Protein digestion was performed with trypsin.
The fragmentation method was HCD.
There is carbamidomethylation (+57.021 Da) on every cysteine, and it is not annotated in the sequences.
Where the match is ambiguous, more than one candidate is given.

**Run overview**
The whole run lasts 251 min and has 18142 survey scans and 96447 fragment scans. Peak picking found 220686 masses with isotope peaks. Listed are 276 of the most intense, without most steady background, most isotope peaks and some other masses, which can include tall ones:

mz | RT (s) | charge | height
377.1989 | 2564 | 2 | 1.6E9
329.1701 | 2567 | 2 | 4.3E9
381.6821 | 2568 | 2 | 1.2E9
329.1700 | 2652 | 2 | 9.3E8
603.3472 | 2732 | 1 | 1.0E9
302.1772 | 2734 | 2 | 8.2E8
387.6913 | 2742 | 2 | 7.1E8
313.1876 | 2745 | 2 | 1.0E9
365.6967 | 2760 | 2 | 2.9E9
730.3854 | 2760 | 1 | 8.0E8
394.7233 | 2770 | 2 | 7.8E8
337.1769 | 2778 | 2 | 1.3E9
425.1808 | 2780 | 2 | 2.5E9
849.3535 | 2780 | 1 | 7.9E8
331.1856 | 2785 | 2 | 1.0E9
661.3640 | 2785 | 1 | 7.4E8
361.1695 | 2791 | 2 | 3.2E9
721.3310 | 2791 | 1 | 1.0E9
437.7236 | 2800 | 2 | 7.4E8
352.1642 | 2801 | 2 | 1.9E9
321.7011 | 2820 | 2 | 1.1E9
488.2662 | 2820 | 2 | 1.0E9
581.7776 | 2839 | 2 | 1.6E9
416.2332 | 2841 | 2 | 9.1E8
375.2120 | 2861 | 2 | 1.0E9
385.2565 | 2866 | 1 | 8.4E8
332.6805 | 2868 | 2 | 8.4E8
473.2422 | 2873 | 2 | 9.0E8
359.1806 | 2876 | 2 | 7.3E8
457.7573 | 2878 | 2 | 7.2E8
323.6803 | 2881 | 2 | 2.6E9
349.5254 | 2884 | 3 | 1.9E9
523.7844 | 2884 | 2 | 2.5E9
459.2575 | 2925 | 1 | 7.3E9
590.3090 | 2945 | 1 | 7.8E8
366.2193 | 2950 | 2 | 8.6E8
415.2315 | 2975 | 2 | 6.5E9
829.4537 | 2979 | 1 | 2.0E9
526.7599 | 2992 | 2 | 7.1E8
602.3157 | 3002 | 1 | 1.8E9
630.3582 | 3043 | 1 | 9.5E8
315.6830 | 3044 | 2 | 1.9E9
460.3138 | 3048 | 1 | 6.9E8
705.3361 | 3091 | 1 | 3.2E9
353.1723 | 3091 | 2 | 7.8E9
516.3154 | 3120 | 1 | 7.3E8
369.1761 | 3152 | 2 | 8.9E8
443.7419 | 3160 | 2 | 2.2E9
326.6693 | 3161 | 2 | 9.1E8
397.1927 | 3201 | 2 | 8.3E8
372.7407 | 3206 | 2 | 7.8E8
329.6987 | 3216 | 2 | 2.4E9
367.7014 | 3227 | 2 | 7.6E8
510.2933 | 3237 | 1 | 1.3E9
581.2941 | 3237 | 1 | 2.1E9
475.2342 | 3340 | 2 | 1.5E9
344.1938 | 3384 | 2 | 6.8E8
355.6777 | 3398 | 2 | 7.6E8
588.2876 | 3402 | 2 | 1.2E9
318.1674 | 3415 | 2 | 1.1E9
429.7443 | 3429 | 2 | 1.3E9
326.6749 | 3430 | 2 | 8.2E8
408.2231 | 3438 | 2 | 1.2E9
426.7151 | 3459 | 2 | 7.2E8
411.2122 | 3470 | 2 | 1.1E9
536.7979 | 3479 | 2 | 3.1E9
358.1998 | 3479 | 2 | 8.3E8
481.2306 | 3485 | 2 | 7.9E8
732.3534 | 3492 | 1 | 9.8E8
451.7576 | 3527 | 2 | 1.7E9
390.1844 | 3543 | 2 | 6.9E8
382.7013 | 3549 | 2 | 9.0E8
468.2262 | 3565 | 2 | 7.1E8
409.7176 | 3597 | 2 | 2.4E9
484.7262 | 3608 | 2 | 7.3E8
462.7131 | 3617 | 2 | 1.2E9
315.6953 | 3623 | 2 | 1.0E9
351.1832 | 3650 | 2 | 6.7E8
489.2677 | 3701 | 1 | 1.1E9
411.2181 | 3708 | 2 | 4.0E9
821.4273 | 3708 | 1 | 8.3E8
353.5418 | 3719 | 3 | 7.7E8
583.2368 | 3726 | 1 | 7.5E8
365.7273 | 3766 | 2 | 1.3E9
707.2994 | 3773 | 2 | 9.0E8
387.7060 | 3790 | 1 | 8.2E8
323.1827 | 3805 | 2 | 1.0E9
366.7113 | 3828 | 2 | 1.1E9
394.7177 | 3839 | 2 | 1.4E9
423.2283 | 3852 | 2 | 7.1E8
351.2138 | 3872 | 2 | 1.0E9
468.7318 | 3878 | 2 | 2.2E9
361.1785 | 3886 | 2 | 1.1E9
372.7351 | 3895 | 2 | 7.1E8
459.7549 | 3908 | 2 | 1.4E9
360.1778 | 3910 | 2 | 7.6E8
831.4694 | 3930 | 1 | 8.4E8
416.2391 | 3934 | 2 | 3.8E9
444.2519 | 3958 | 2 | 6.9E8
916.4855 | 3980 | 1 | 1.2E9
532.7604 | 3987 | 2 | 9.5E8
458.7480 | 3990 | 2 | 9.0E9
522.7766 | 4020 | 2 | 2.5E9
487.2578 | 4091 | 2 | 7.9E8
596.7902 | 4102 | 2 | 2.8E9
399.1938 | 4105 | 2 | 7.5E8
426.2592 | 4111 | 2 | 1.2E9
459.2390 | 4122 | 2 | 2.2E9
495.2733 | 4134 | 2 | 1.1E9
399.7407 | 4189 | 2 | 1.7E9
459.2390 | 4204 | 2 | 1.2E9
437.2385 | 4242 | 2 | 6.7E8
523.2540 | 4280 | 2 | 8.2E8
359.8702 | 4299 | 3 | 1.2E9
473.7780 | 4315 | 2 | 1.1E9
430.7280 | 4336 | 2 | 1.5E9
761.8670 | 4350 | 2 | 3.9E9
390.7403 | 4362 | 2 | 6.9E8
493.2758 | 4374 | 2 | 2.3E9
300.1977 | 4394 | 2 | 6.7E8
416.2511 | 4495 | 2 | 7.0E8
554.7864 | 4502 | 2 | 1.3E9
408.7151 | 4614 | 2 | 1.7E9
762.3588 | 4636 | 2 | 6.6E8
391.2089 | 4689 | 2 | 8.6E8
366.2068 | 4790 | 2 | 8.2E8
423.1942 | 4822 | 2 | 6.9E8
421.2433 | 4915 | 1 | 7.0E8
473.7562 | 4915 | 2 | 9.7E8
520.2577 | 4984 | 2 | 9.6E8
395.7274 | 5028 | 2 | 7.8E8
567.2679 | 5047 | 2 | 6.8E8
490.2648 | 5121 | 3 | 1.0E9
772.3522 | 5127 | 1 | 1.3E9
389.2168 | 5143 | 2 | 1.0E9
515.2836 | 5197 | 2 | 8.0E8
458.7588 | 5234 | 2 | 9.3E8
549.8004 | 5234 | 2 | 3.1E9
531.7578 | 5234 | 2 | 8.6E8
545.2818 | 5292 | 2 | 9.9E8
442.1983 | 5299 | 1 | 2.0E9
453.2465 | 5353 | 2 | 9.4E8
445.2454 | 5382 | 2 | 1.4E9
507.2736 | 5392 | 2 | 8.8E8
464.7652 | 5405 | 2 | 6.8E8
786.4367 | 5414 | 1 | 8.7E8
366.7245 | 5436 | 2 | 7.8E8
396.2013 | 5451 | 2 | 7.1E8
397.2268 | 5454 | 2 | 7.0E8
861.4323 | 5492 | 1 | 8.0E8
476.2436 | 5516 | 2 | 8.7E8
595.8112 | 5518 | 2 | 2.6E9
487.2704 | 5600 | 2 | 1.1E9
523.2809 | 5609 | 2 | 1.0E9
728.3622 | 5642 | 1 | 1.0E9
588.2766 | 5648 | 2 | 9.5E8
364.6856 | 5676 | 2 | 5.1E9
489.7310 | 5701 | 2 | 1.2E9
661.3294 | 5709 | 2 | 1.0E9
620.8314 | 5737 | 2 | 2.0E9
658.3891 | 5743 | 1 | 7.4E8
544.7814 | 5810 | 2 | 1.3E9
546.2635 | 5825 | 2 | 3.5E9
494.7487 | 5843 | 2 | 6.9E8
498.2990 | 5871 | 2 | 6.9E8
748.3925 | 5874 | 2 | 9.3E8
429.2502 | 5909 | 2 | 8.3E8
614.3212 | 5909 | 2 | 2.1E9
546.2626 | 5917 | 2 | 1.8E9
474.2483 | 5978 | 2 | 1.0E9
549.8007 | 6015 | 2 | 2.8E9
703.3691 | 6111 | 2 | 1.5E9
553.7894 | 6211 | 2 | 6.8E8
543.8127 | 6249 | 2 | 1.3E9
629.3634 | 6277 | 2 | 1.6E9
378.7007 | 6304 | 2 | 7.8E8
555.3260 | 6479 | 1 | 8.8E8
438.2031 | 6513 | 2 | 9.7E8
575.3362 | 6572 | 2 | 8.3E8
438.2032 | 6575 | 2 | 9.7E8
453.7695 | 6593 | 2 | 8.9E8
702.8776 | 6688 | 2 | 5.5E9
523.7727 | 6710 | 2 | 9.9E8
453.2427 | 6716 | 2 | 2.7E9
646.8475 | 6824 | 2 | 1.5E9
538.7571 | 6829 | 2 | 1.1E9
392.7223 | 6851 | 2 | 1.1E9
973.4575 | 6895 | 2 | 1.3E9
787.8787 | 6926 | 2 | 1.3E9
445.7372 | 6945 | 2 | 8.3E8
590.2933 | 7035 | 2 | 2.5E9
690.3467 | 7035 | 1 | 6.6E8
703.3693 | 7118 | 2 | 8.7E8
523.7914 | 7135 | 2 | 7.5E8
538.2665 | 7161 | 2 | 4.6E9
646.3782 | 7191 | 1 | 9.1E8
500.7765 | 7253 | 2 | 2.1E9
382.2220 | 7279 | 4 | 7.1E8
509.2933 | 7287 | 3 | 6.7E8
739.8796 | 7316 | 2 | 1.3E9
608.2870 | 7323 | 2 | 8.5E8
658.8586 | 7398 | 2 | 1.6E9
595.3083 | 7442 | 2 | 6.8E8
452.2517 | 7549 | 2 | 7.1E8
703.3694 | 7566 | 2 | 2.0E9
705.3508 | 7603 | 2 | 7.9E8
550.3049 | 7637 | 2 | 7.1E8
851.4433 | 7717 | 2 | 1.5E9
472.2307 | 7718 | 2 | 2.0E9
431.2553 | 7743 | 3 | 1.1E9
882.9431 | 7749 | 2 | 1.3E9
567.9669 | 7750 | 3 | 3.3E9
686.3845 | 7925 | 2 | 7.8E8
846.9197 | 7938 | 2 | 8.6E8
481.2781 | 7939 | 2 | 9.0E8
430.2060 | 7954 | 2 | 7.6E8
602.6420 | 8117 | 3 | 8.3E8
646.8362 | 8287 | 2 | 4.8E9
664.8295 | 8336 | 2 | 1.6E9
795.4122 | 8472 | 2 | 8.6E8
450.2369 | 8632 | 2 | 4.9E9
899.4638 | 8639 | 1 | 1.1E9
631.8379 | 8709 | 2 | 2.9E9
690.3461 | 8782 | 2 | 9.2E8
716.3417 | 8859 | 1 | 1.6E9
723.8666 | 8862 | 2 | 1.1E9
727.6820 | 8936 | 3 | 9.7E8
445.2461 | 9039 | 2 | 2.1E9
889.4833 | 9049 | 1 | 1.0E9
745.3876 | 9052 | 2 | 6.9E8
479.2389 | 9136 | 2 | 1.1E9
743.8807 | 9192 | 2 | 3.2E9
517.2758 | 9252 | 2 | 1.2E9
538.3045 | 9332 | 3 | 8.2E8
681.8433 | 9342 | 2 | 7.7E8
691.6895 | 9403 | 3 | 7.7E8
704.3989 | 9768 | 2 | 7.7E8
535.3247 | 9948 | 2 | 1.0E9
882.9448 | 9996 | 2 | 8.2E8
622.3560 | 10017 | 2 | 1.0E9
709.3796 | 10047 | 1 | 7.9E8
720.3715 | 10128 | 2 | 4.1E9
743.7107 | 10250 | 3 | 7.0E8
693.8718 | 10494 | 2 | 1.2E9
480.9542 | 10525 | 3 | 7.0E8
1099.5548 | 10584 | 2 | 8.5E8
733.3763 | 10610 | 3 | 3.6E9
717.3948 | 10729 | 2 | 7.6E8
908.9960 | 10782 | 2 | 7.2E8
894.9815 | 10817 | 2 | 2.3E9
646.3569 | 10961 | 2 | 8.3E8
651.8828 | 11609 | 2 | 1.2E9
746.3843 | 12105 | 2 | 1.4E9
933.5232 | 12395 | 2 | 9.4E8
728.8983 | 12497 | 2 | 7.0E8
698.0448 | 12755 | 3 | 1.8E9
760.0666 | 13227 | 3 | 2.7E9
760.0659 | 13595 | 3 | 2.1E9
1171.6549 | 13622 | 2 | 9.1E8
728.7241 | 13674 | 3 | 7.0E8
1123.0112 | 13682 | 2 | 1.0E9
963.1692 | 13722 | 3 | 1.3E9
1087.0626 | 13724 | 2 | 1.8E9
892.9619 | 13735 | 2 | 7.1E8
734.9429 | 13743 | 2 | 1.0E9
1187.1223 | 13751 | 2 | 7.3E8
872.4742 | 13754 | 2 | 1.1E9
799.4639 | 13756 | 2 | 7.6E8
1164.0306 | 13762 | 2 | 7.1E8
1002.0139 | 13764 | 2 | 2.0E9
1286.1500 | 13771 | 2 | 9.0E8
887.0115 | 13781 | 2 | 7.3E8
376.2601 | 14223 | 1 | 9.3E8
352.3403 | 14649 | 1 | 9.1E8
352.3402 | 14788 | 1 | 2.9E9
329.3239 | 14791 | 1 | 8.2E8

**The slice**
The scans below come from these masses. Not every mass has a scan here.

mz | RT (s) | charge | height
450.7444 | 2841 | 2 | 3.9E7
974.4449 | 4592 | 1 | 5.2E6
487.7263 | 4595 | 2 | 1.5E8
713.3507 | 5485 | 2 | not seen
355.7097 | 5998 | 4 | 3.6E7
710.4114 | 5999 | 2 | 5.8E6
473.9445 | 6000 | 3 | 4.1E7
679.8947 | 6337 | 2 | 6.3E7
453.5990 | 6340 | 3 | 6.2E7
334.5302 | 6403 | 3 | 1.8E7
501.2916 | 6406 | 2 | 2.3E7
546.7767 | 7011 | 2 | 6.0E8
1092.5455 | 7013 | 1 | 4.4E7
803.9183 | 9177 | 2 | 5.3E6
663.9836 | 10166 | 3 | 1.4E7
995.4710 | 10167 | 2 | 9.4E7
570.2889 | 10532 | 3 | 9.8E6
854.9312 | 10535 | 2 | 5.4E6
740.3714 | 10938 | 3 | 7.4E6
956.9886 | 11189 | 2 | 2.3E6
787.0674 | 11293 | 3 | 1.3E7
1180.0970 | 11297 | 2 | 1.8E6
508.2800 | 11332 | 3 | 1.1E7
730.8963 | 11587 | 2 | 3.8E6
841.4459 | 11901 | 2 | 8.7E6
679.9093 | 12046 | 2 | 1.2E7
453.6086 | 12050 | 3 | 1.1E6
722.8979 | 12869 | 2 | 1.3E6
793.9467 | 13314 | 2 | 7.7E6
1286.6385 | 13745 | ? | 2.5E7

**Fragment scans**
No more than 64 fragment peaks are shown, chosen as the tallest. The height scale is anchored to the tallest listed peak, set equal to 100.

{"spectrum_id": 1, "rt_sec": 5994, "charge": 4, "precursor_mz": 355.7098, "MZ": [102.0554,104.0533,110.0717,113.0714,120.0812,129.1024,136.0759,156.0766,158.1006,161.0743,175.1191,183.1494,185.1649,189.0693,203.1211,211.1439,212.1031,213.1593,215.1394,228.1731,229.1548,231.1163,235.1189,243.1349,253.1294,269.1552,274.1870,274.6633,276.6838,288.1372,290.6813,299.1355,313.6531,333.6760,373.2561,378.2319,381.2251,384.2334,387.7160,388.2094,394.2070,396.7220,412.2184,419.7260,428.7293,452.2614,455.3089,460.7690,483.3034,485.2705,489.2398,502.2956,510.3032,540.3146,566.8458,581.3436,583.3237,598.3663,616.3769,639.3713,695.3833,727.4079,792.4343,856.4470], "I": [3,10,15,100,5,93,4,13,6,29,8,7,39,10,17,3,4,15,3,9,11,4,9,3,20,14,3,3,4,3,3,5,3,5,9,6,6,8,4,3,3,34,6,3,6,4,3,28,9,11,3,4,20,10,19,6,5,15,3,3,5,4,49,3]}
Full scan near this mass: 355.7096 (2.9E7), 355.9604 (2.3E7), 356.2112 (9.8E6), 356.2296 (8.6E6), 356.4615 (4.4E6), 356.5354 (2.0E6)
Call: GMVLVKPNSIKPH (0.99)
Peak assignments: 104.0533 = imm(M) | 110.0717 = imm(H) | 156.0766 = y1 | 161.0743 = a2 | 189.0693 = b2 | 235.1189 = y2-H2O | 253.1294 = y2 | 288.1372 = b3 | 299.1355 = PNS internal | 378.2319 = y10+++ | 381.2251 = y3 | 387.7160 = y7-H2O++ | 388.2094 = y7-NH3++ | 396.7220 = y7++ | 412.2184 = PNSI internal | 460.7690 = y8++ | 510.3032 = y9++ | 540.3146 = PNSIK internal | 566.8458 = y10++ | 581.3436 = y5 | 616.3769 = y11++ | 695.3833 = y6 | 792.4343 = y7

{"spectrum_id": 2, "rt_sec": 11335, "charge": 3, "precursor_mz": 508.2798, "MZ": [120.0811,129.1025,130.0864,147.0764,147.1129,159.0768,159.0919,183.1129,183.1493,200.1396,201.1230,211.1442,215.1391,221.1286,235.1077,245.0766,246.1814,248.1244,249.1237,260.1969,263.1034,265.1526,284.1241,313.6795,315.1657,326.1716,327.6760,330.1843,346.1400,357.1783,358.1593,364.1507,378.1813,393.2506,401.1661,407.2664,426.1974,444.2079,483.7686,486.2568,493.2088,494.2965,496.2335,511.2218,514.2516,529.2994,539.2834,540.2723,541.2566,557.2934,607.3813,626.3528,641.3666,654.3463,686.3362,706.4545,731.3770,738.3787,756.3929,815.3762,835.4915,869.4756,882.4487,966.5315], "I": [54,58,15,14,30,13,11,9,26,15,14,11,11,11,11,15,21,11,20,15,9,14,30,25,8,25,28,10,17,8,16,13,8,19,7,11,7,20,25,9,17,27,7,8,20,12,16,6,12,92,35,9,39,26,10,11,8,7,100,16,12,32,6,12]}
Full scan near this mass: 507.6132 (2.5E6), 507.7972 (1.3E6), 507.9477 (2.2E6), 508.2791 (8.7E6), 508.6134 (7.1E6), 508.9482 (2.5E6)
Call: GKEELPLDFTFVK (0.99)
Peak assignments: 120.0811 = imm(F) | 129.1025 = y1-H2O | 130.0864 = y1-NH3 | 147.1129 = y1 | 183.1493 = LP-CO internal | 211.1442 = LP internal | 221.1286 = FT-CO internal | 235.1077 = DF-CO internal | 246.1814 = y2 | 249.1237 = FT internal | 263.1034 = DF internal | 315.1657 = b3 | 326.1716 = PLD internal | 327.6760 = b6++ | 346.1400 = DFT-H2O internal | 364.1507 = DFT internal | 393.2506 = y3 | 426.1974 = b4-H2O | 444.2079 = b4 | 483.7686 = y8++ | 494.2965 = y4 | 511.2218 = DFTF internal | 529.2994 = a5 | 539.2834 = b5-H2O | 540.2723 = b5-NH3 | 557.2934 = b5 | 626.3528 = a6 | 641.3666 = y5 | 654.3463 = b6 | 738.3787 = y6-H2O | 756.3929 = y6 | 869.4756 = y7 | 882.4487 = b8 | 966.5315 = y8

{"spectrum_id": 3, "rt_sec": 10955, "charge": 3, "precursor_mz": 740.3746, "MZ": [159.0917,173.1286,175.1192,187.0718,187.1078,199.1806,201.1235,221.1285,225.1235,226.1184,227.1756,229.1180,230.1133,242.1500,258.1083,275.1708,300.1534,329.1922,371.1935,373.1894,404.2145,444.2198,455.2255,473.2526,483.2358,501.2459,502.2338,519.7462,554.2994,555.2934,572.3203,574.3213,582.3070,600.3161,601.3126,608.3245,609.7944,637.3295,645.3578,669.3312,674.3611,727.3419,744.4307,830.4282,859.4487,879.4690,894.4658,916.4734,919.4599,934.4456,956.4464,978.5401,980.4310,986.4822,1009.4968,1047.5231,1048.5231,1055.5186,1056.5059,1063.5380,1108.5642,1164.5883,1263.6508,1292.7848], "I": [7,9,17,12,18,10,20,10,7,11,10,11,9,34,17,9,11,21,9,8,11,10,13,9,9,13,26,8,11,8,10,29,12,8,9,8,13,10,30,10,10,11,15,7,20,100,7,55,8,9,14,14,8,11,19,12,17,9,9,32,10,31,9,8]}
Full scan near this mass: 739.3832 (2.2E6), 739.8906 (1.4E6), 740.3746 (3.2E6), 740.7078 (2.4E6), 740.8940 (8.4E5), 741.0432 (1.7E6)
Call: unknown

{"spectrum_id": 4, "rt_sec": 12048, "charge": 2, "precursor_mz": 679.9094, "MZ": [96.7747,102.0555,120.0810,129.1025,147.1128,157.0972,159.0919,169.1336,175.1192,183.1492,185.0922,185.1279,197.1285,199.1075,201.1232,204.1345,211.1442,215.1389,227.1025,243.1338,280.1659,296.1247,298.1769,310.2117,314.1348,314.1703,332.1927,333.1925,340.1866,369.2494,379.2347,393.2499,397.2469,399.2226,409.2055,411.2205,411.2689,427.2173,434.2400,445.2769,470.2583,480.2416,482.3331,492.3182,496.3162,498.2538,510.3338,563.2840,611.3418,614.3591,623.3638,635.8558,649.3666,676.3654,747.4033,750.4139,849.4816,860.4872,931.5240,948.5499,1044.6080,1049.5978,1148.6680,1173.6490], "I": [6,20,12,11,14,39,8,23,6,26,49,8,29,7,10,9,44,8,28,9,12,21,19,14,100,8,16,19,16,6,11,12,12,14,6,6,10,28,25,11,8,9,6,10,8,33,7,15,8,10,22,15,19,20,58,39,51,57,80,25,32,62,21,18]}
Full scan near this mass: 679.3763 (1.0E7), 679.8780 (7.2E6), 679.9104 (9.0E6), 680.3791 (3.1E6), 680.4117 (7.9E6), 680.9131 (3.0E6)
Call: LPVTVVTGFLGAGK (0.99)
Peak assignments: 120.0810 = imm(F) | 129.1025 = y1-H2O | 147.1128 = y1 | 183.1492 = a2 | 204.1345 = y2 | 211.1442 = b2 | 280.1659 = PVT-H2O internal | 298.1769 = PVT internal | 310.2117 = b3 | 332.1927 = y4 | 393.2499 = b4-H2O | 397.2469 = PVTV internal | 445.2769 = y5 | 482.3331 = a5 | 492.3182 = b5-H2O | 496.3162 = PVTVV internal | 510.3338 = b5 | 614.3591 = y13-H2O++ | 623.3638 = y13++ | 649.3666 = y7 | 750.4139 = y8 | 849.4816 = y9 | 931.5240 = y10-NH3 | 948.5499 = y10 | 1049.5978 = y11 | 1148.6680 = y12

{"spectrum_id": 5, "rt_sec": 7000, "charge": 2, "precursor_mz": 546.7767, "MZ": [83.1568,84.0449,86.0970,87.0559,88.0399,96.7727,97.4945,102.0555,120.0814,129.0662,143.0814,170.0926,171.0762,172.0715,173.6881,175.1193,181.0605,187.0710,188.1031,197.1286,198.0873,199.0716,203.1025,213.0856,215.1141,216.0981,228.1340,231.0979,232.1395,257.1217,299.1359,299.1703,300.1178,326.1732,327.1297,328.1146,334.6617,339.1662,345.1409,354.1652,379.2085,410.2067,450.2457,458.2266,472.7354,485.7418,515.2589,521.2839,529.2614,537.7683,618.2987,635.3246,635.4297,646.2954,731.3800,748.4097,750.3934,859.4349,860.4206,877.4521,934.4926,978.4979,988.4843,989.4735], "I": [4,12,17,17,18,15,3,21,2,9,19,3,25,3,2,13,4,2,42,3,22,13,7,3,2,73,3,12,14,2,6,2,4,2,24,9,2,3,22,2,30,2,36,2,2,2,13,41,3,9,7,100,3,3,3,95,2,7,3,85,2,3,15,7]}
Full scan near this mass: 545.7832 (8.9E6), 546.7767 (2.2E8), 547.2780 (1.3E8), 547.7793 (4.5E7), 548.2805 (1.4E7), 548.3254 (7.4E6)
Call: NTELNAAFGR (0.99)
Peak assignments: 84.0449 = imm(E-H2O) | 86.0970 = imm(L/I) | 87.0559 = a1 | 102.0555 = imm(E) | 120.0814 = imm(F) | 143.0814 = AA internal | 175.1193 = y1 | 188.1031 = a2 | 198.0873 = b2-H2O | 199.0716 = b2-NH3 | 203.1025 = TE-CO internal | 213.0856 = TE-H2O internal | 215.1141 = y2-NH3 | 216.0981 = b2 | 228.1340 = LN internal | 231.0979 = TE internal | 232.1395 = y2 | 299.1703 = LNA internal | 327.1297 = b3-H2O | 328.1146 = b3-NH3 | 345.1409 = b3 | 379.2085 = y3 | 450.2457 = y4 | 458.2266 = b4 | 521.2839 = y5 | 537.7683 = precursor-H2O++ | 618.2987 = y6-NH3 | 635.3246 = y6 | 731.3800 = y7-NH3 | 748.4097 = y7 | 859.4349 = y8-H2O | 860.4206 = y8-NH3 | 877.4521 = y8 | 978.4979 = y9

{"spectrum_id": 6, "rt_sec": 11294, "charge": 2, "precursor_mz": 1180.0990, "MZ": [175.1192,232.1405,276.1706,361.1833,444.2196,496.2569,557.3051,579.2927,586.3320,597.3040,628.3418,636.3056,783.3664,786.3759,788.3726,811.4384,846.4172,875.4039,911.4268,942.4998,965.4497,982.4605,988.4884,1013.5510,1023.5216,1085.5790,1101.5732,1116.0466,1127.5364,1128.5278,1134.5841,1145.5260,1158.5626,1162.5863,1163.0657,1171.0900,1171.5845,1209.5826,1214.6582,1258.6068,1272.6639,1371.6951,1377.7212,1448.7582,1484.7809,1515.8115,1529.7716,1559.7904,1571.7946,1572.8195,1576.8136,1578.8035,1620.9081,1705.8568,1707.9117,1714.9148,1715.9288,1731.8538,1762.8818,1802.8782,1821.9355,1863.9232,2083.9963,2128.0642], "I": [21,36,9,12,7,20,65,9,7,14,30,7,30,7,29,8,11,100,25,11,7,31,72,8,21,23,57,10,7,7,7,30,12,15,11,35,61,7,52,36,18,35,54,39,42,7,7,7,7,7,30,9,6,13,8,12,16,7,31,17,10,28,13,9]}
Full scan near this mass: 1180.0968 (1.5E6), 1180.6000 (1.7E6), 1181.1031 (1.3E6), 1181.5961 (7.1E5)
Call: KFGYTGEQAYLLLSCAPVEGR (0.99)
Peak assignments: 175.1192 = y1 | 232.1405 = y2 | 276.1706 = b2 | 361.1833 = y3 | 496.2569 = b4 | 557.3051 = y5 | 579.2927 = b5-H2O | 597.3040 = b5 | 628.3418 = y6 | 783.3664 = b7 | 788.3726 = y7 | 875.4039 = y8 | 911.4268 = b8 | 982.4605 = b9 | 988.4884 = y9 | 1101.5732 = y10 | 1116.0466 = y20++ | 1145.5260 = b10 | 1171.0900 = precursor-H2O++ | 1171.5845 = precursor-NH3++ | 1214.6582 = y11 | 1258.6068 = b11 | 1371.6951 = b12 | 1377.7212 = y12 | 1448.7582 = y13 | 1484.7809 = b13 | 1559.7904 = y14-NH3 | 1576.8136 = y14 | 1705.8568 = y15 | 1731.8538 = b15 | 1762.8818 = y16 | 1802.8782 = b16 | 1863.9232 = y17 | 2083.9963 = y19

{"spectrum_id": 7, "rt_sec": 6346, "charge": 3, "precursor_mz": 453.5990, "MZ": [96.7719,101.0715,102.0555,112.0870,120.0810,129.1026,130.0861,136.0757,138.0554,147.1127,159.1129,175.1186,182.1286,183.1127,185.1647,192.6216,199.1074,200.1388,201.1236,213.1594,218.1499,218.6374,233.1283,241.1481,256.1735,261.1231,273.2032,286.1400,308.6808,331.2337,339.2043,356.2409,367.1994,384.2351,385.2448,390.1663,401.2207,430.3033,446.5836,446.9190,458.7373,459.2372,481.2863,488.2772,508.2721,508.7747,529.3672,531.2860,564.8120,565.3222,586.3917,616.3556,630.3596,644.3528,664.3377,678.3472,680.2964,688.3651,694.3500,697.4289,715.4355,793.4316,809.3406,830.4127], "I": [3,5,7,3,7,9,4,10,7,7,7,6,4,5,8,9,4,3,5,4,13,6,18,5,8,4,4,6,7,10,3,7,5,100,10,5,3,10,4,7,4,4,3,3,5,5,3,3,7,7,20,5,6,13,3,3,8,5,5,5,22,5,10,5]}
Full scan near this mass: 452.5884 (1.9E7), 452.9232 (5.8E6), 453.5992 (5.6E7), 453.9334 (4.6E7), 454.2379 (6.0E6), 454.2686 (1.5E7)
Call: RVQPYEGVVIAK (0.99)
Peak assignments: 101.0715 = imm(Q) | 102.0555 = imm(E) | 112.0870 = imm(R-NH3) | 120.0810 = b2-NH3++ | 129.1026 = y1-H2O | 130.0861 = y1-NH3 | 136.0757 = imm(Y) | 147.1127 = y1 | 185.1647 = VI-CO internal | 192.6216 = b3++ | 200.1388 = y2-H2O | 201.1236 = y2-NH3 | 213.1594 = VI internal | 218.1499 = y2 | 233.1283 = PY-CO internal | 241.1481 = b4++ | 256.1735 = b2 | 261.1231 = PY internal | 286.1400 = EGV internal | 331.2337 = y3 | 356.2409 = a3 | 384.2351 = b3 | 390.1663 = PYE internal | 430.3033 = y4 | 481.2863 = b4 | 488.2772 = y9++ | 529.3672 = y5 | 586.3917 = y6 | 616.3556 = a5 | 644.3528 = b5 | 697.4289 = y7-H2O | 715.4355 = y7 | 830.4127 = b7

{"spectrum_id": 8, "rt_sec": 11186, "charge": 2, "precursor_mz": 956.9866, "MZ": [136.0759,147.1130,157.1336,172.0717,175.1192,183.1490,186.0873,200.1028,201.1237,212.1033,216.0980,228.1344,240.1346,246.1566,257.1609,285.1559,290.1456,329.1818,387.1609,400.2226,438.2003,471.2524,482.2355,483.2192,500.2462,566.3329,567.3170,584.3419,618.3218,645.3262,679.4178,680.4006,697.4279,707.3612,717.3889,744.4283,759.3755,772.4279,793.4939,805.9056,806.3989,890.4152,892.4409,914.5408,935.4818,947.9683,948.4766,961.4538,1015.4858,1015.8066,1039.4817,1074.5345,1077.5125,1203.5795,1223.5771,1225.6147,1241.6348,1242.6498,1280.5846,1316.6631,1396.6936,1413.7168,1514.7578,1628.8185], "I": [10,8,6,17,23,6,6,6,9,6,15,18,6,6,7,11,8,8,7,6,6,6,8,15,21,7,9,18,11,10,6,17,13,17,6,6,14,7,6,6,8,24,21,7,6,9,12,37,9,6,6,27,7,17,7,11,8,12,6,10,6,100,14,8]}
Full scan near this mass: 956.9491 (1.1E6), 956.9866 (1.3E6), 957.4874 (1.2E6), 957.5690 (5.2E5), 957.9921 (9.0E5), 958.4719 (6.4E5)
Call: GNINTPLELAMNNQIDR (0.99)
Peak assignments: 172.0717 = b2 | 175.1192 = y1 | 216.0980 = NT internal | 228.1344 = NI internal | 257.1609 = a3 | 285.1559 = b3 | 290.1456 = y2 | 329.1818 = INT internal | 482.2355 = b5-H2O | 483.2192 = b5-NH3 | 500.2462 = b5 | 645.3262 = y5 | 707.3612 = y12++ | 759.3755 = y6 | 805.9056 = y14-H2O++ | 806.3989 = y14-NH3++ | 890.4152 = y7 | 935.4818 = b9-NH3 | 947.9683 = precursor-H2O++ | 948.4766 = precursor-NH3++ | 961.4538 = y8 | 1074.5345 = y9 | 1203.5795 = y10 | 1316.6631 = y11 | 1396.6936 = y12-NH3 | 1413.7168 = y12 | 1514.7578 = y13 | 1628.8185 = y14

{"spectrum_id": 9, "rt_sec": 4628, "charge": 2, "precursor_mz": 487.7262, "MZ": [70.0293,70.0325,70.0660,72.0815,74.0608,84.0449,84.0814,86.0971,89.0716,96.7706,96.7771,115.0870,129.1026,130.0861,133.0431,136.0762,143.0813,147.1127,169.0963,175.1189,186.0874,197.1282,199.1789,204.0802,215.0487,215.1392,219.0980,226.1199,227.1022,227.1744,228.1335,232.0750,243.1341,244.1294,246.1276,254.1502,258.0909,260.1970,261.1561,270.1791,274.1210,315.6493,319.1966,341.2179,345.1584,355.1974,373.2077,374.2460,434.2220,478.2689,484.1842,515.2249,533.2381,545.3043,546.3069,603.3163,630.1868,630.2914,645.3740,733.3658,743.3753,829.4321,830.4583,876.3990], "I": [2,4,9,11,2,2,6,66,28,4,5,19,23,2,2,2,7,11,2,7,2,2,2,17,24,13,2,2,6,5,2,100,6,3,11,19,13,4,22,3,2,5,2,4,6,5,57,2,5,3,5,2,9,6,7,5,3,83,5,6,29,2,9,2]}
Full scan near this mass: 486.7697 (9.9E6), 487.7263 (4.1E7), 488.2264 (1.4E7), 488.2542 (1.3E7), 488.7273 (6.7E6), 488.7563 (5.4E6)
Call: ACIPCPEK (0.99)
Peak assignments: 70.0660 = imm(P) | 84.0449 = imm(E-H2O) | 84.0814 = imm(K-NH3) | 86.0971 = imm(L/I) | 129.1026 = y1-H2O | 130.0861 = y1-NH3 | 133.0431 = imm(C(cam)) | 147.1127 = y1 | 204.0802 = a2 | 227.1022 = PE internal | 232.0750 = b2 | 246.1276 = CI-CO internal | 258.0909 = PC internal | 274.1210 = CI internal | 315.6493 = y5++ | 345.1584 = b3 | 355.1974 = y3-H2O | 373.2077 = y3 | 484.1842 = PCPE internal | 515.2249 = y4-H2O | 533.2381 = y4 | 630.2914 = y5 | 743.3753 = y6

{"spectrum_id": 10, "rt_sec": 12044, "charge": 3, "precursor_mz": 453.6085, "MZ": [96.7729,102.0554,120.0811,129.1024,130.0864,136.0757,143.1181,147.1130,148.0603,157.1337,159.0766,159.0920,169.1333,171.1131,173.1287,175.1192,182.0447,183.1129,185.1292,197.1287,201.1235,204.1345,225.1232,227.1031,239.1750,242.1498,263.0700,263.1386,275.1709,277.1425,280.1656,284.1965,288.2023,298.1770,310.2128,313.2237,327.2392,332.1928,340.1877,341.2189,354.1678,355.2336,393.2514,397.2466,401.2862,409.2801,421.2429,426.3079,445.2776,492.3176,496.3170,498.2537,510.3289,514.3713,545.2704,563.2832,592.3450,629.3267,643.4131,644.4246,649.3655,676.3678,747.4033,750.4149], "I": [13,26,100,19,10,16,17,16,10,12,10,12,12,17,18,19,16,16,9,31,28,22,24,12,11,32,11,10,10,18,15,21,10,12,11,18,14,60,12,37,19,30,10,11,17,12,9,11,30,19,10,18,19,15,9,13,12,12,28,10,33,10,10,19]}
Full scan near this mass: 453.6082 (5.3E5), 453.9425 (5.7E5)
Same neutral mass as scan 4, in a different charge state and at about the same time. The peaks in common include scan 4's b3, b5, y1, y2, y4, y5, y7 and y8.
Call: LPVTVVTGFLGAGK (0.99)
Peak assignments: 120.0811 = imm(F) | 129.1024 = y1-H2O | 130.0864 = y1-NH3 | 147.1130 = y1 | 204.1345 = y2 | 242.1498 = LGA internal | 275.1709 = y3 | 280.1656 = PVT-H2O internal | 298.1770 = PVT internal | 310.2128 = b3 | 332.1928 = y4 | 393.2514 = b4-H2O | 397.2466 = PVTV internal | 445.2776 = y5 | 492.3176 = b5-H2O | 496.3170 = PVTVV internal | 510.3289 = b5 | 592.3450 = y6 | 649.3655 = y7 | 750.4149 = y8

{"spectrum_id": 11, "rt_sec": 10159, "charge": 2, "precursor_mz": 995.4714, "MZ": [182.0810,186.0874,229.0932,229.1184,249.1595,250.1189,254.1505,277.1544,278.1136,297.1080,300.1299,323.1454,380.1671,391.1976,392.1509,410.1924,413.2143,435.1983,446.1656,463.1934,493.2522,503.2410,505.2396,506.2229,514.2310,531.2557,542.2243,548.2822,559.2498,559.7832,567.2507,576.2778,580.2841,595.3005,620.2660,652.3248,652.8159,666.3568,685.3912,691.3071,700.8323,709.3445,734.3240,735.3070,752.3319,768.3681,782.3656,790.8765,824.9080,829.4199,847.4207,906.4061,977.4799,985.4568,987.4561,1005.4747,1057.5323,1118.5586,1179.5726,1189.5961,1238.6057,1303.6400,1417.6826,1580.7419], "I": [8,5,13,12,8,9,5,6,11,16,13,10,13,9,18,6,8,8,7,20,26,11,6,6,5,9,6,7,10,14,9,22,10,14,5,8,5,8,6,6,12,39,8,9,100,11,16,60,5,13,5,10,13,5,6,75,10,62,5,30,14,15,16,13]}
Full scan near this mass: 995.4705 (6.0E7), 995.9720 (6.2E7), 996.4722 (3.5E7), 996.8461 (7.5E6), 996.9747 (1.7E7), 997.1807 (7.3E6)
Call: ANHGISGDPGVIANNYIDY (0.99)
Peak assignments: 182.0810 = y1 | 186.0874 = b2 | 229.0932 = NN internal | 229.1184 = ID internal | 249.1595 = YI-CO internal | 250.1189 = NY-CO internal | 254.1505 = PGV internal | 277.1544 = YI internal | 278.1136 = NY internal | 297.1080 = y2 | 300.1299 = ANN internal | 323.1454 = b3 | 380.1671 = b4 | 391.1976 = NYI internal | 410.1924 = y3 | 413.2143 = IANN internal | 463.1934 = ANNY internal | 493.2522 = b5 | 503.2410 = b11++ | 505.2396 = NNYI internal | 506.2229 = NYID internal | 559.7832 = b12++ | 580.2841 = b6 | 595.3005 = b13++ | 652.3248 = b14++ | 700.8323 = b15-NH3++ | 709.3445 = b15++ | 734.3240 = b8-H2O | 735.3070 = b8-NH3 | 752.3319 = b8 | 782.3656 = b16-NH3++ | 790.8765 = b16++ | 847.4207 = b17++ | 906.4061 = b10 | 977.4799 = a11 | 985.4568 = y8 | 987.4561 = b11-H2O | 1005.4747 = b11 | 1118.5586 = b12 | 1189.5961 = b13 | 1238.6057 = y11 | 1303.6400 = b14 | 1417.6826 = b15 | 1580.7419 = b16

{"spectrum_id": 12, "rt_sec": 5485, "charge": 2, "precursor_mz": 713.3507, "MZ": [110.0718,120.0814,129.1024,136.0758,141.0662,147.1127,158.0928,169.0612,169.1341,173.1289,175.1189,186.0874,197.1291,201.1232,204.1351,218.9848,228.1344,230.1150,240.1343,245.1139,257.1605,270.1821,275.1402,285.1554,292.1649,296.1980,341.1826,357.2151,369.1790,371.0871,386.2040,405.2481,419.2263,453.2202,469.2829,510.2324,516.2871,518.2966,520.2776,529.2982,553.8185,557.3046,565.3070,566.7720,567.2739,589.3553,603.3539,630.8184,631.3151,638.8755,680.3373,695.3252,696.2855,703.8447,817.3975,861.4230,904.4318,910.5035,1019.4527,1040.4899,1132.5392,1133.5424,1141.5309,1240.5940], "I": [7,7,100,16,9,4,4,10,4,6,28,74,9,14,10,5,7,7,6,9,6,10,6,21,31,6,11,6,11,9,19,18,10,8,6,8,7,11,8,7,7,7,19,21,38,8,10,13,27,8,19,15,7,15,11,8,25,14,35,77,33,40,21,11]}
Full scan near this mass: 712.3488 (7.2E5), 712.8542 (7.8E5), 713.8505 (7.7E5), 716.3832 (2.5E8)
Call: YKIDSHDYQVR picked at isotope +2 (0.90)
Peak assignments: 110.0718 = imm(H) | 136.0758 = imm(Y) | 158.0928 = y1-NH3 | 175.1189 = y1 | 257.1605 = y2-NH3 | 275.1402 = b2-NH3 | 292.1649 = b2 | 357.2151 = KID internal | 405.2481 = b3 | 510.2324 = y8++ | 520.2776 = b4 | 565.3070 = y4 | 566.7720 = y9++ | 567.2739 = y9++ iso1 | 630.8184 = y10++ | 631.3151 = y10++ iso1 | 680.3373 = y5 | 703.8447 = precursor-NH3++ | 817.3975 = y6 | 904.4318 = y7 | 1019.4527 = y8 | 1132.5392 = y9 | 1133.5424 = y9 iso1

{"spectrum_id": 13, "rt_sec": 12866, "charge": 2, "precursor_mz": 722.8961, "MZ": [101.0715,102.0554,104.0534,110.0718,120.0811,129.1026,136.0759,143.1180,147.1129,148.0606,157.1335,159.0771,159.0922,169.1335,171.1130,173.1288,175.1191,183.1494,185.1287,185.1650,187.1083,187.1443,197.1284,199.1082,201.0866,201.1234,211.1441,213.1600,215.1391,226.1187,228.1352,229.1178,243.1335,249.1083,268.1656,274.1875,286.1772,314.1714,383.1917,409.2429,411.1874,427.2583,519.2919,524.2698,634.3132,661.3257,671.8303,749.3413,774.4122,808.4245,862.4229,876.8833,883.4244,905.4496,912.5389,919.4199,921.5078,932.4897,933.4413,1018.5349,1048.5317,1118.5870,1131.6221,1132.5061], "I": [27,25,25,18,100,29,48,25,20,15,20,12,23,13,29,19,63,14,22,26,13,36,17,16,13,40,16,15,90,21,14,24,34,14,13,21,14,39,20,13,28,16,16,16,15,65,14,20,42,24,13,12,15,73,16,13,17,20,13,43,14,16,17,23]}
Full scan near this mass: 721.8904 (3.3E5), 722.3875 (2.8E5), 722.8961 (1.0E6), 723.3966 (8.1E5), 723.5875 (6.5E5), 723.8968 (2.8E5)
Call: ELALLMLGQVSDR (0.99)
Peak assignments: 101.0715 = imm(Q) | 102.0554 = a1 | 104.0534 = imm(M) | 175.1191 = y1 | 215.1391 = a2 | 243.1335 = b2 | 286.1772 = a3 | 314.1714 = b3 | 409.2429 = b4-H2O | 427.2583 = b4 | 661.3257 = y6 | 774.4122 = y7 | 905.4496 = y8 | 1018.5349 = y9 | 1131.6221 = y10

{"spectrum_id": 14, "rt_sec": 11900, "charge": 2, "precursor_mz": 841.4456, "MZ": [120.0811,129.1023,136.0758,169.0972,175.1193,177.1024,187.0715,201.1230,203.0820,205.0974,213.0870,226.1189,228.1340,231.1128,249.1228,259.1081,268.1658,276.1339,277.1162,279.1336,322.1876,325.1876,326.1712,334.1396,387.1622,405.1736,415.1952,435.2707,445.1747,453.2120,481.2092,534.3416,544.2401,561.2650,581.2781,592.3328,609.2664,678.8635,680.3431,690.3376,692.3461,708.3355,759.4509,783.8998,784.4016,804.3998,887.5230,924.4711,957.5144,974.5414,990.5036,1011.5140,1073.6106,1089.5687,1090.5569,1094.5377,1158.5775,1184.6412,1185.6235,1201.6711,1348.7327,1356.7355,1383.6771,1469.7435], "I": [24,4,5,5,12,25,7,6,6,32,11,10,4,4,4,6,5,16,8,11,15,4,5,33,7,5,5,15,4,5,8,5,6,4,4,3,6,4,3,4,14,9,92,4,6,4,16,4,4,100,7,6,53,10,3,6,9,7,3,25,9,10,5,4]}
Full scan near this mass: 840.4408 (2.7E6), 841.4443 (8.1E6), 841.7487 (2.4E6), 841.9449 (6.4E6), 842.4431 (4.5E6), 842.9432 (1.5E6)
Call: GFEFQVSQPQVIFR (0.99)
Peak assignments: 120.0811 = imm(F) | 175.1193 = y1 | 177.1024 = a2 | 205.0974 = b2 | 226.1189 = QP internal | 228.1340 = QV internal | 249.1228 = FE-CO internal | 259.1081 = FE-H2O internal | 276.1339 = FQ internal | 277.1162 = FE internal | 322.1876 = y2 | 325.1876 = PQV internal | 334.1396 = b3 | 435.2707 = y3 | 453.2120 = a4 | 481.2092 = b4 | 534.3416 = y4 | 592.3328 = y10-H2O++ | 609.2664 = b5 | 680.3431 = a6 | 708.3355 = b6 | 759.4509 = y6 | 957.5144 = y8-NH3 | 974.5414 = y8 | 1073.6106 = y9 | 1184.6412 = y10-NH3 | 1201.6711 = y10 | 1348.7327 = y11

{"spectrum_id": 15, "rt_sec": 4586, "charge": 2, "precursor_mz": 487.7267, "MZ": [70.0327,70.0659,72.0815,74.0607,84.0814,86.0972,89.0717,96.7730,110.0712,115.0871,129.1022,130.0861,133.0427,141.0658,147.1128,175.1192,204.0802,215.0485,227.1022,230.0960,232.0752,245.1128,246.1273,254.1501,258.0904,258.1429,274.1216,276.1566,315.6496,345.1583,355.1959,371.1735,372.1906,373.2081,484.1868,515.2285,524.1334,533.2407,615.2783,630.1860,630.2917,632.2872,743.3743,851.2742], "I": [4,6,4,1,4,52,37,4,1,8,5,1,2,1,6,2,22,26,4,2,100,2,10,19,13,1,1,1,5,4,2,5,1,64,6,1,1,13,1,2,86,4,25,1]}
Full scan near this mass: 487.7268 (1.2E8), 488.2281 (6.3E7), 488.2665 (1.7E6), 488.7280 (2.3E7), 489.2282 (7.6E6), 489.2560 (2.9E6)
Same precursor as scan 9. Recurring here: that scan's b2, b3, y1, y3, y4, y5, y5++ and y6.
Call: ACIPCPEK (0.99)
Peak assignments: 70.0659 = imm(P) | 84.0814 = imm(K-NH3) | 86.0972 = imm(L/I) | 129.1022 = y1-H2O | 130.0861 = y1-NH3 | 133.0427 = imm(C(cam)) | 147.1128 = y1 | 204.0802 = a2 | 227.1022 = PE internal | 230.0960 = PC-CO internal | 232.0752 = b2 | 246.1273 = CI-CO internal | 258.0904 = PC internal | 258.1429 = y2-H2O | 274.1216 = CI internal | 276.1566 = y2 | 315.6496 = y5++ | 345.1583 = b3 | 355.1959 = y3-H2O | 371.1735 = CIP internal | 372.1906 = y6++ | 373.2081 = y3 | 484.1868 = PCPE internal | 515.2285 = y4-H2O | 533.2407 = y4 | 630.2917 = y5 | 743.3743 = y6

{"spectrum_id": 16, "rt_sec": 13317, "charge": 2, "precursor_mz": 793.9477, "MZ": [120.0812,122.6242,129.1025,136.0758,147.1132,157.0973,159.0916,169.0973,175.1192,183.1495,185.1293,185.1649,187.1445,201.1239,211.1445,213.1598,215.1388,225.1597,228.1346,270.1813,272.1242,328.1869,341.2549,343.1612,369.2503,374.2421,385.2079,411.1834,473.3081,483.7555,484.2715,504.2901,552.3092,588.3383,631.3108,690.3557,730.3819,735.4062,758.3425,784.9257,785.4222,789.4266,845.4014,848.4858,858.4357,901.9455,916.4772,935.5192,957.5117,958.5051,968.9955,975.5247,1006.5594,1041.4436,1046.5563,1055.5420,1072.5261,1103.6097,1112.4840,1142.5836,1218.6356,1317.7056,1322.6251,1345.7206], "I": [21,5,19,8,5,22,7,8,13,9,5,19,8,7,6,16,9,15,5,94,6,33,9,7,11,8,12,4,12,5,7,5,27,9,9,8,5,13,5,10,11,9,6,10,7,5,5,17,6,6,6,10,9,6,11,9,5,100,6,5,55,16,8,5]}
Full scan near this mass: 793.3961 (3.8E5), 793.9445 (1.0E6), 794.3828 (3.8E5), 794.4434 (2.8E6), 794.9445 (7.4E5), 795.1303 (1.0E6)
Call: GVLVDPASLFDVQVK (0.99)
Peak assignments: 120.0812 = imm(F) | 129.1025 = a2 | 147.1132 = y1 | 157.0973 = b2 | 169.0973 = PA internal | 185.1649 = VL-CO internal | 201.1239 = SL internal | 213.1598 = VL internal | 228.1346 = VQ internal | 270.1813 = b3 | 328.1869 = LVD internal | 341.2549 = a4 | 343.1612 = DVQ internal | 369.2503 = b4 | 374.2421 = y3 | 473.3081 = y4 | 484.2715 = b5 | 552.3092 = y10++ | 588.3383 = y5 | 631.3108 = PASLFD internal | 735.4062 = y6 | 785.4222 = precursor-NH3++ | 848.4858 = y7 | 935.5192 = y8 | 1006.5594 = y9 | 1103.6097 = y10 | 1218.6356 = y11 | 1317.7056 = y12

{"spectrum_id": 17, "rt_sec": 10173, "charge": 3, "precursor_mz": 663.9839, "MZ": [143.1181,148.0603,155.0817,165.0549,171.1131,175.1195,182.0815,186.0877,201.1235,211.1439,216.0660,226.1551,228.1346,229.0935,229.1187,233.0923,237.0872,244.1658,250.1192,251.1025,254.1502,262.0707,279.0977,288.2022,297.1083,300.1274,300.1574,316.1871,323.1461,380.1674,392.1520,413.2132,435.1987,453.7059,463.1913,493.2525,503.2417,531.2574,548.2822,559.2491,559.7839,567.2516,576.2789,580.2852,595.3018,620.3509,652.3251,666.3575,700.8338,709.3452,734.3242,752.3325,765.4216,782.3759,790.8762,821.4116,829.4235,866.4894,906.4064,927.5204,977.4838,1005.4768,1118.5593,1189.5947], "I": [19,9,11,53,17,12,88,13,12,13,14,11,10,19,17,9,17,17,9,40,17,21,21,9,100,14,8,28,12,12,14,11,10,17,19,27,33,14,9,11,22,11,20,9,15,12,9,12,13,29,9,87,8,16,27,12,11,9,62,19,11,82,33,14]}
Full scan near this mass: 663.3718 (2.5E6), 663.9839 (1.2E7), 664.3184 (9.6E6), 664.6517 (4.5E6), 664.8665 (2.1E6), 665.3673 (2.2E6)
Same neutral mass as scan 11, at another charge and at about the same time. The peaks in common include that scan's b12++, b13, b13++, b14++, b15++, b16++, y1 and y2.
Call: ANHGISGDPGVIANNYIDY (0.99)
Peak assignments: 143.1181 = GI-CO internal | 155.0817 = PG internal | 171.1131 = GI internal | 182.0815 = y1 | 186.0877 = b2 | 201.1235 = IS internal | 229.0935 = NN internal | 229.1187 = ID internal | 254.1502 = PGV internal | 279.0977 = y2-H2O | 297.1083 = y2 | 323.1461 = b3 | 380.1674 = b4 | 413.2132 = IANN internal | 453.7059 = b10++ | 463.1913 = ANNY internal | 493.2525 = b5 | 503.2417 = b11++ | 559.7839 = b12++ | 580.2852 = b6 | 595.3018 = b13++ | 652.3251 = b14++ | 700.8338 = b15-NH3++ | 709.3452 = b15++ | 734.3242 = b8-H2O | 752.3325 = b8 | 790.8762 = b16++ | 906.4064 = b10 | 977.4838 = a11 | 1005.4768 = b11 | 1118.5593 = b12 | 1189.5947 = b13

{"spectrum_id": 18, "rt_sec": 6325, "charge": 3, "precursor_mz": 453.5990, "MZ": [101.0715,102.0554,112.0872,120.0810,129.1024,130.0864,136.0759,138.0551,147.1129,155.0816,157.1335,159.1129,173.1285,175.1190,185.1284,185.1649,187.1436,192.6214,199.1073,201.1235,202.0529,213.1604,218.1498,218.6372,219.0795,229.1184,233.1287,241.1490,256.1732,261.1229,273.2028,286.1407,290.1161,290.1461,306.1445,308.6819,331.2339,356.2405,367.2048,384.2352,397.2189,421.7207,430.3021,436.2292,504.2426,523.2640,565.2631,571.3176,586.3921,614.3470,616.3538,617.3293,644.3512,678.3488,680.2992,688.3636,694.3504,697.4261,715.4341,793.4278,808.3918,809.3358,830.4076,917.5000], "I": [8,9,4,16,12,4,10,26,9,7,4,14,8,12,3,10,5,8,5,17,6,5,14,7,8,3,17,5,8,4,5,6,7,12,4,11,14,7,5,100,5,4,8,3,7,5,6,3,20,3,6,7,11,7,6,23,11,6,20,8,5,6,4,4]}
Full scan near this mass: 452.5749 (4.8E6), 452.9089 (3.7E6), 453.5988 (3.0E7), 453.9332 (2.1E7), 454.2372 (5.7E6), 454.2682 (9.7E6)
The same precursor as scan 7 and at about the same time. The peaks in common include that scan's b5, b7, y1, y2, y3, y4, y6 and y7.
Call: RVQPYEGVVIAK (0.99)
Peak assignments: 101.0715 = imm(Q) | 102.0554 = imm(E) | 112.0872 = imm(R-NH3) | 120.0810 = b2-NH3++ | 129.1024 = y1-H2O | 130.0864 = y1-NH3 | 136.0759 = imm(Y) | 147.1129 = y1 | 157.1335 = IA-CO internal | 185.1284 = IA internal | 185.1649 = VI-CO internal | 192.6214 = b3++ | 201.1235 = y2-NH3 | 213.1604 = VI internal | 218.1498 = y2 | 233.1287 = PY-CO internal | 241.1490 = b4++ | 256.1732 = b2 | 261.1229 = PY internal | 286.1407 = EGV internal | 331.2339 = y3 | 356.2405 = a3 | 367.2048 = b3-NH3 | 384.2352 = b3 | 430.3021 = y4 | 571.3176 = b10++ | 586.3921 = y6 | 616.3538 = a5 | 644.3512 = b5 | 697.4261 = y7-H2O | 715.4341 = y7 | 830.4076 = b7

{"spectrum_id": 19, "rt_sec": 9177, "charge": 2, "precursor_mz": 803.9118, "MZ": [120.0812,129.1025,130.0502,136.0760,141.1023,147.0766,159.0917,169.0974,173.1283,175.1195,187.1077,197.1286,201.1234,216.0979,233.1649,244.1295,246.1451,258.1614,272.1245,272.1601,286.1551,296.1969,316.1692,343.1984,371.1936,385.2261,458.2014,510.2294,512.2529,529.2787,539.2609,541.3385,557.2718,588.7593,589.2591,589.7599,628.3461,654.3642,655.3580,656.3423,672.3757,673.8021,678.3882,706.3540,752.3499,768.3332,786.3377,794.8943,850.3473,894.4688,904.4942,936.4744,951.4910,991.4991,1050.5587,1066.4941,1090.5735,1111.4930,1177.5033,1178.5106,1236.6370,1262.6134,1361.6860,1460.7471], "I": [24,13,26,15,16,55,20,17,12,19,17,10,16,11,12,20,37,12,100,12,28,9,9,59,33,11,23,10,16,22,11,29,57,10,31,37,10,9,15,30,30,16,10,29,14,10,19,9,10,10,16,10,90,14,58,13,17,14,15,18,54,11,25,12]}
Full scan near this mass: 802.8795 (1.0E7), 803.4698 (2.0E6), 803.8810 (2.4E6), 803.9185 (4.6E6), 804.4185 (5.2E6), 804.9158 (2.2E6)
Call: VGDVWVGSEHPVVVQ (0.90)
Peak assignments: 129.1025 = a2 | 130.0502 = y1-NH3 | 147.0766 = y1 | 159.0917 = imm(W) | 197.1286 = PV internal | 244.1295 = a3 | 246.1451 = y2 | 258.1614 = VW-CO internal | 272.1245 = b3 | 286.1551 = VW internal | 296.1969 = PVV internal | 343.1984 = a4 | 371.1936 = b4 | 385.2261 = VWV internal | 458.2014 = GDVW internal | 529.2787 = a5 | 539.2609 = b5-H2O | 541.3385 = y5 | 557.2718 = b5 | 628.3461 = a6 | 656.3423 = b6 | 678.3882 = y6 | 894.4688 = y8 | 951.4910 = y9 | 1050.5587 = y10 | 1066.4941 = b10 | 1236.6370 = y11 | 1262.6134 = b12 | 1361.6860 = b13 | 1460.7471 = b14

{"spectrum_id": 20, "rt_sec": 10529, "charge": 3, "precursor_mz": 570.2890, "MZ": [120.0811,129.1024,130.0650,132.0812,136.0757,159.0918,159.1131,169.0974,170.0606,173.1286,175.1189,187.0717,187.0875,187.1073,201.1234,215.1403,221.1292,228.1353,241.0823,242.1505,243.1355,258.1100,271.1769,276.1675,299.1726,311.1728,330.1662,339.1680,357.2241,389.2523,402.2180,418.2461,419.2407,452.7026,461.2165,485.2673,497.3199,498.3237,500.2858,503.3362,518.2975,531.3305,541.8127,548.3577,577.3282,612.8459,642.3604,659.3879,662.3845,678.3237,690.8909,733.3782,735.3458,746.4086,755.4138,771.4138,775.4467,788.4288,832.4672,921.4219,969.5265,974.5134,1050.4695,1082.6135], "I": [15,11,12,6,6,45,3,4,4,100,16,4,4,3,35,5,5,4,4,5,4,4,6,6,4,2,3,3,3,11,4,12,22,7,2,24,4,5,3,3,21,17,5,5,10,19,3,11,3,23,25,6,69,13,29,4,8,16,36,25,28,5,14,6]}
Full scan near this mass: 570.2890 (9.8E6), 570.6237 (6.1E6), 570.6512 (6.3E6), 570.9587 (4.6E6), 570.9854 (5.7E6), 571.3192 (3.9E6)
Call: not identified

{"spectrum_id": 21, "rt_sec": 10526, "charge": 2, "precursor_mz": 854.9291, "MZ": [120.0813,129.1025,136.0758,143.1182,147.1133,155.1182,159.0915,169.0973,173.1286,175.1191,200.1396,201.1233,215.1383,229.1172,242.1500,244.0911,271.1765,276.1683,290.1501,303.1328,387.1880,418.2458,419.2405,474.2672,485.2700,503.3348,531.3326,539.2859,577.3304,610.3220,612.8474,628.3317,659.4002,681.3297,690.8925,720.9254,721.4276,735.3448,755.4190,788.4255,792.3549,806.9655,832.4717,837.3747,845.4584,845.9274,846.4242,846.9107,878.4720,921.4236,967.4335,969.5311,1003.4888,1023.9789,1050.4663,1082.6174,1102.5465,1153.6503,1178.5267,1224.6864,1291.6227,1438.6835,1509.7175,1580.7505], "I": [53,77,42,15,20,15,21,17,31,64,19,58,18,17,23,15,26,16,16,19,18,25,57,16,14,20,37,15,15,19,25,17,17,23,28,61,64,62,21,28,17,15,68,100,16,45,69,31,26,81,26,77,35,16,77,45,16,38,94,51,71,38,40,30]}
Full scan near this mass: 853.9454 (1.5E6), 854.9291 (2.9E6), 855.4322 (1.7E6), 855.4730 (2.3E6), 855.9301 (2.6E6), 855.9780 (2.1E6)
Call: unassigned

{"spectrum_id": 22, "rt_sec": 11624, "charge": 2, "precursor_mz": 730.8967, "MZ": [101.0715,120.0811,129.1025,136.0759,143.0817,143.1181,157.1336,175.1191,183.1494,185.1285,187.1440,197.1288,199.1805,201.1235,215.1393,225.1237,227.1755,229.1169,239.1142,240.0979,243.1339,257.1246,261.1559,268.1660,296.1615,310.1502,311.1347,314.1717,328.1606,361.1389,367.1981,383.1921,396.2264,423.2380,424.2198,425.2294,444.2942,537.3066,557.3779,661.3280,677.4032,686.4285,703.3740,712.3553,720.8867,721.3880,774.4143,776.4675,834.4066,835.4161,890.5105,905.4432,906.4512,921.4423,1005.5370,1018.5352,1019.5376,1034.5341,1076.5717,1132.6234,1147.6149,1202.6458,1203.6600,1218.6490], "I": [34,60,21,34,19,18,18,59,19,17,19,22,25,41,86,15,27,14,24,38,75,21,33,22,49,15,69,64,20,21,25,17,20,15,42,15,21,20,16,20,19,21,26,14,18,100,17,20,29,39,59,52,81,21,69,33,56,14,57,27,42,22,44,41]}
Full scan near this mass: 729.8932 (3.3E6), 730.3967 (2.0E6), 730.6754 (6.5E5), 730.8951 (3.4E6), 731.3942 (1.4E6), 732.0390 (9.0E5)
Relative to scan 13, this peptide measures about 16.00 Da heavier. Recurring here: that scan's b2, b3, y1, y6 and y7. Moved by the same mass: scan 13's y8 to 921.4423, y9 to 1034.5341, y10 to 1147.6149.
Call: ELALLM(+15.99)LGQVSDR (0.99)
Peak assignments: 101.0715 = imm(Q) | 175.1191 = y1 | 215.1393 = a2 | 225.1237 = b2-H2O | 243.1339 = b2 | 296.1615 = b3-H2O | 314.1717 = b3 | 661.3280 = y6 | 774.4143 = y7 | 921.4423 = y8 | 1034.5341 = y9 | 1147.6149 = y10 | 1218.6490 = y11

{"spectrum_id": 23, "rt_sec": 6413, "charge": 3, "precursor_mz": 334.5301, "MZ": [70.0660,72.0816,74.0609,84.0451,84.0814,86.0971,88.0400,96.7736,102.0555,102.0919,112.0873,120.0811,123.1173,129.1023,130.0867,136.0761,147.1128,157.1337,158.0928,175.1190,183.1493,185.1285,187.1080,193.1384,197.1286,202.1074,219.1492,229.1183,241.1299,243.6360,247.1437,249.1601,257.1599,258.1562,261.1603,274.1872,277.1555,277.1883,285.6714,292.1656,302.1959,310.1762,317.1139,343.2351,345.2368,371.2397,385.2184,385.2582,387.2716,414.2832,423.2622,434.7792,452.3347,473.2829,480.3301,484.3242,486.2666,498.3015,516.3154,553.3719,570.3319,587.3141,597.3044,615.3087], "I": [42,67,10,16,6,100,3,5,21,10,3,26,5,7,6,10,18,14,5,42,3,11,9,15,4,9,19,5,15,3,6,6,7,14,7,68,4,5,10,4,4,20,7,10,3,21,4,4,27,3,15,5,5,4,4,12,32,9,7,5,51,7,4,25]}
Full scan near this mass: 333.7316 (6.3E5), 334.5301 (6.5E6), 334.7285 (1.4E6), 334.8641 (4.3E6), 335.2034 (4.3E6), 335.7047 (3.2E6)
Call: TRDLEVLR (0.90)
Peak assignments: 72.0816 = imm(V) | 74.0609 = a1 | 84.0451 = imm(E-H2O) | 86.0971 = imm(L/I) | 88.0400 = imm(D) | 102.0555 = imm(E) | 112.0873 = imm(R-NH3) | 158.0928 = y1-NH3 | 175.1190 = y1 | 241.1299 = b2-NH3 | 243.6360 = b4++ | 258.1562 = b2 | 385.2184 = RDL internal | 387.2716 = y3 | 486.2666 = b4 | 498.3015 = y4-H2O | 516.3154 = y4 | 587.3141 = a5 | 597.3044 = b5-H2O | 615.3087 = b5

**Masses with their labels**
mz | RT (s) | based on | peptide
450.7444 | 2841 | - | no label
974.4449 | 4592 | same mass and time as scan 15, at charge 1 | ACIPCPEK
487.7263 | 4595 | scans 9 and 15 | ACIPCPEK
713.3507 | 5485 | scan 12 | YKIDSHDYQVR picked at isotope +2
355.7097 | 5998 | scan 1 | GMVLVKPNSIKPH
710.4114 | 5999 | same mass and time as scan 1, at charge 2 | GMVLVKPNSIKPH
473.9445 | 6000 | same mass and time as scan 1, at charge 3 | GMVLVKPNSIKPH
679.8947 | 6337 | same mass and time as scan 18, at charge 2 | RVQPYEGVVIAK
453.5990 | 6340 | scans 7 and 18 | RVQPYEGVVIAK
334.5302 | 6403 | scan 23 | TRDLEVLR
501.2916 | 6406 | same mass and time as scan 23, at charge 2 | TRDLEVLR
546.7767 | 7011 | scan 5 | NTELNAAFGR
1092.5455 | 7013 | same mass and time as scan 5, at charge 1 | NTELNAAFGR
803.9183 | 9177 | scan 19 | VGDVWVGSEHPVVVQ
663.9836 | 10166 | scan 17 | ANHGISGDPGVIANNYIDY
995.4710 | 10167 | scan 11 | ANHGISGDPGVIANNYIDY
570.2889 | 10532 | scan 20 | no label
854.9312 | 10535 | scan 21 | no label
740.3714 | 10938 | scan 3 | no label
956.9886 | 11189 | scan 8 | GNINTPLELAMNNQIDR
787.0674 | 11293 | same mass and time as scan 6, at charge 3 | KFGYTGEQAYLLLSCAPVEGR
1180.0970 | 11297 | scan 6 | KFGYTGEQAYLLLSCAPVEGR
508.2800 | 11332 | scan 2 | GKEELPLDFTFVK
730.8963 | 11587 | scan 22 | ELALLM(+15.99)LGQVSDR
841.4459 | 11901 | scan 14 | GFEFQVSQPQVIFR
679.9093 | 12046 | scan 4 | LPVTVVTGFLGAGK
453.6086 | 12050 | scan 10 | LPVTVVTGFLGAGK
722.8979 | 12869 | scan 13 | ELALLMLGQVSDR
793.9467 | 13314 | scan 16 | GVLVDPASLFDVQVK
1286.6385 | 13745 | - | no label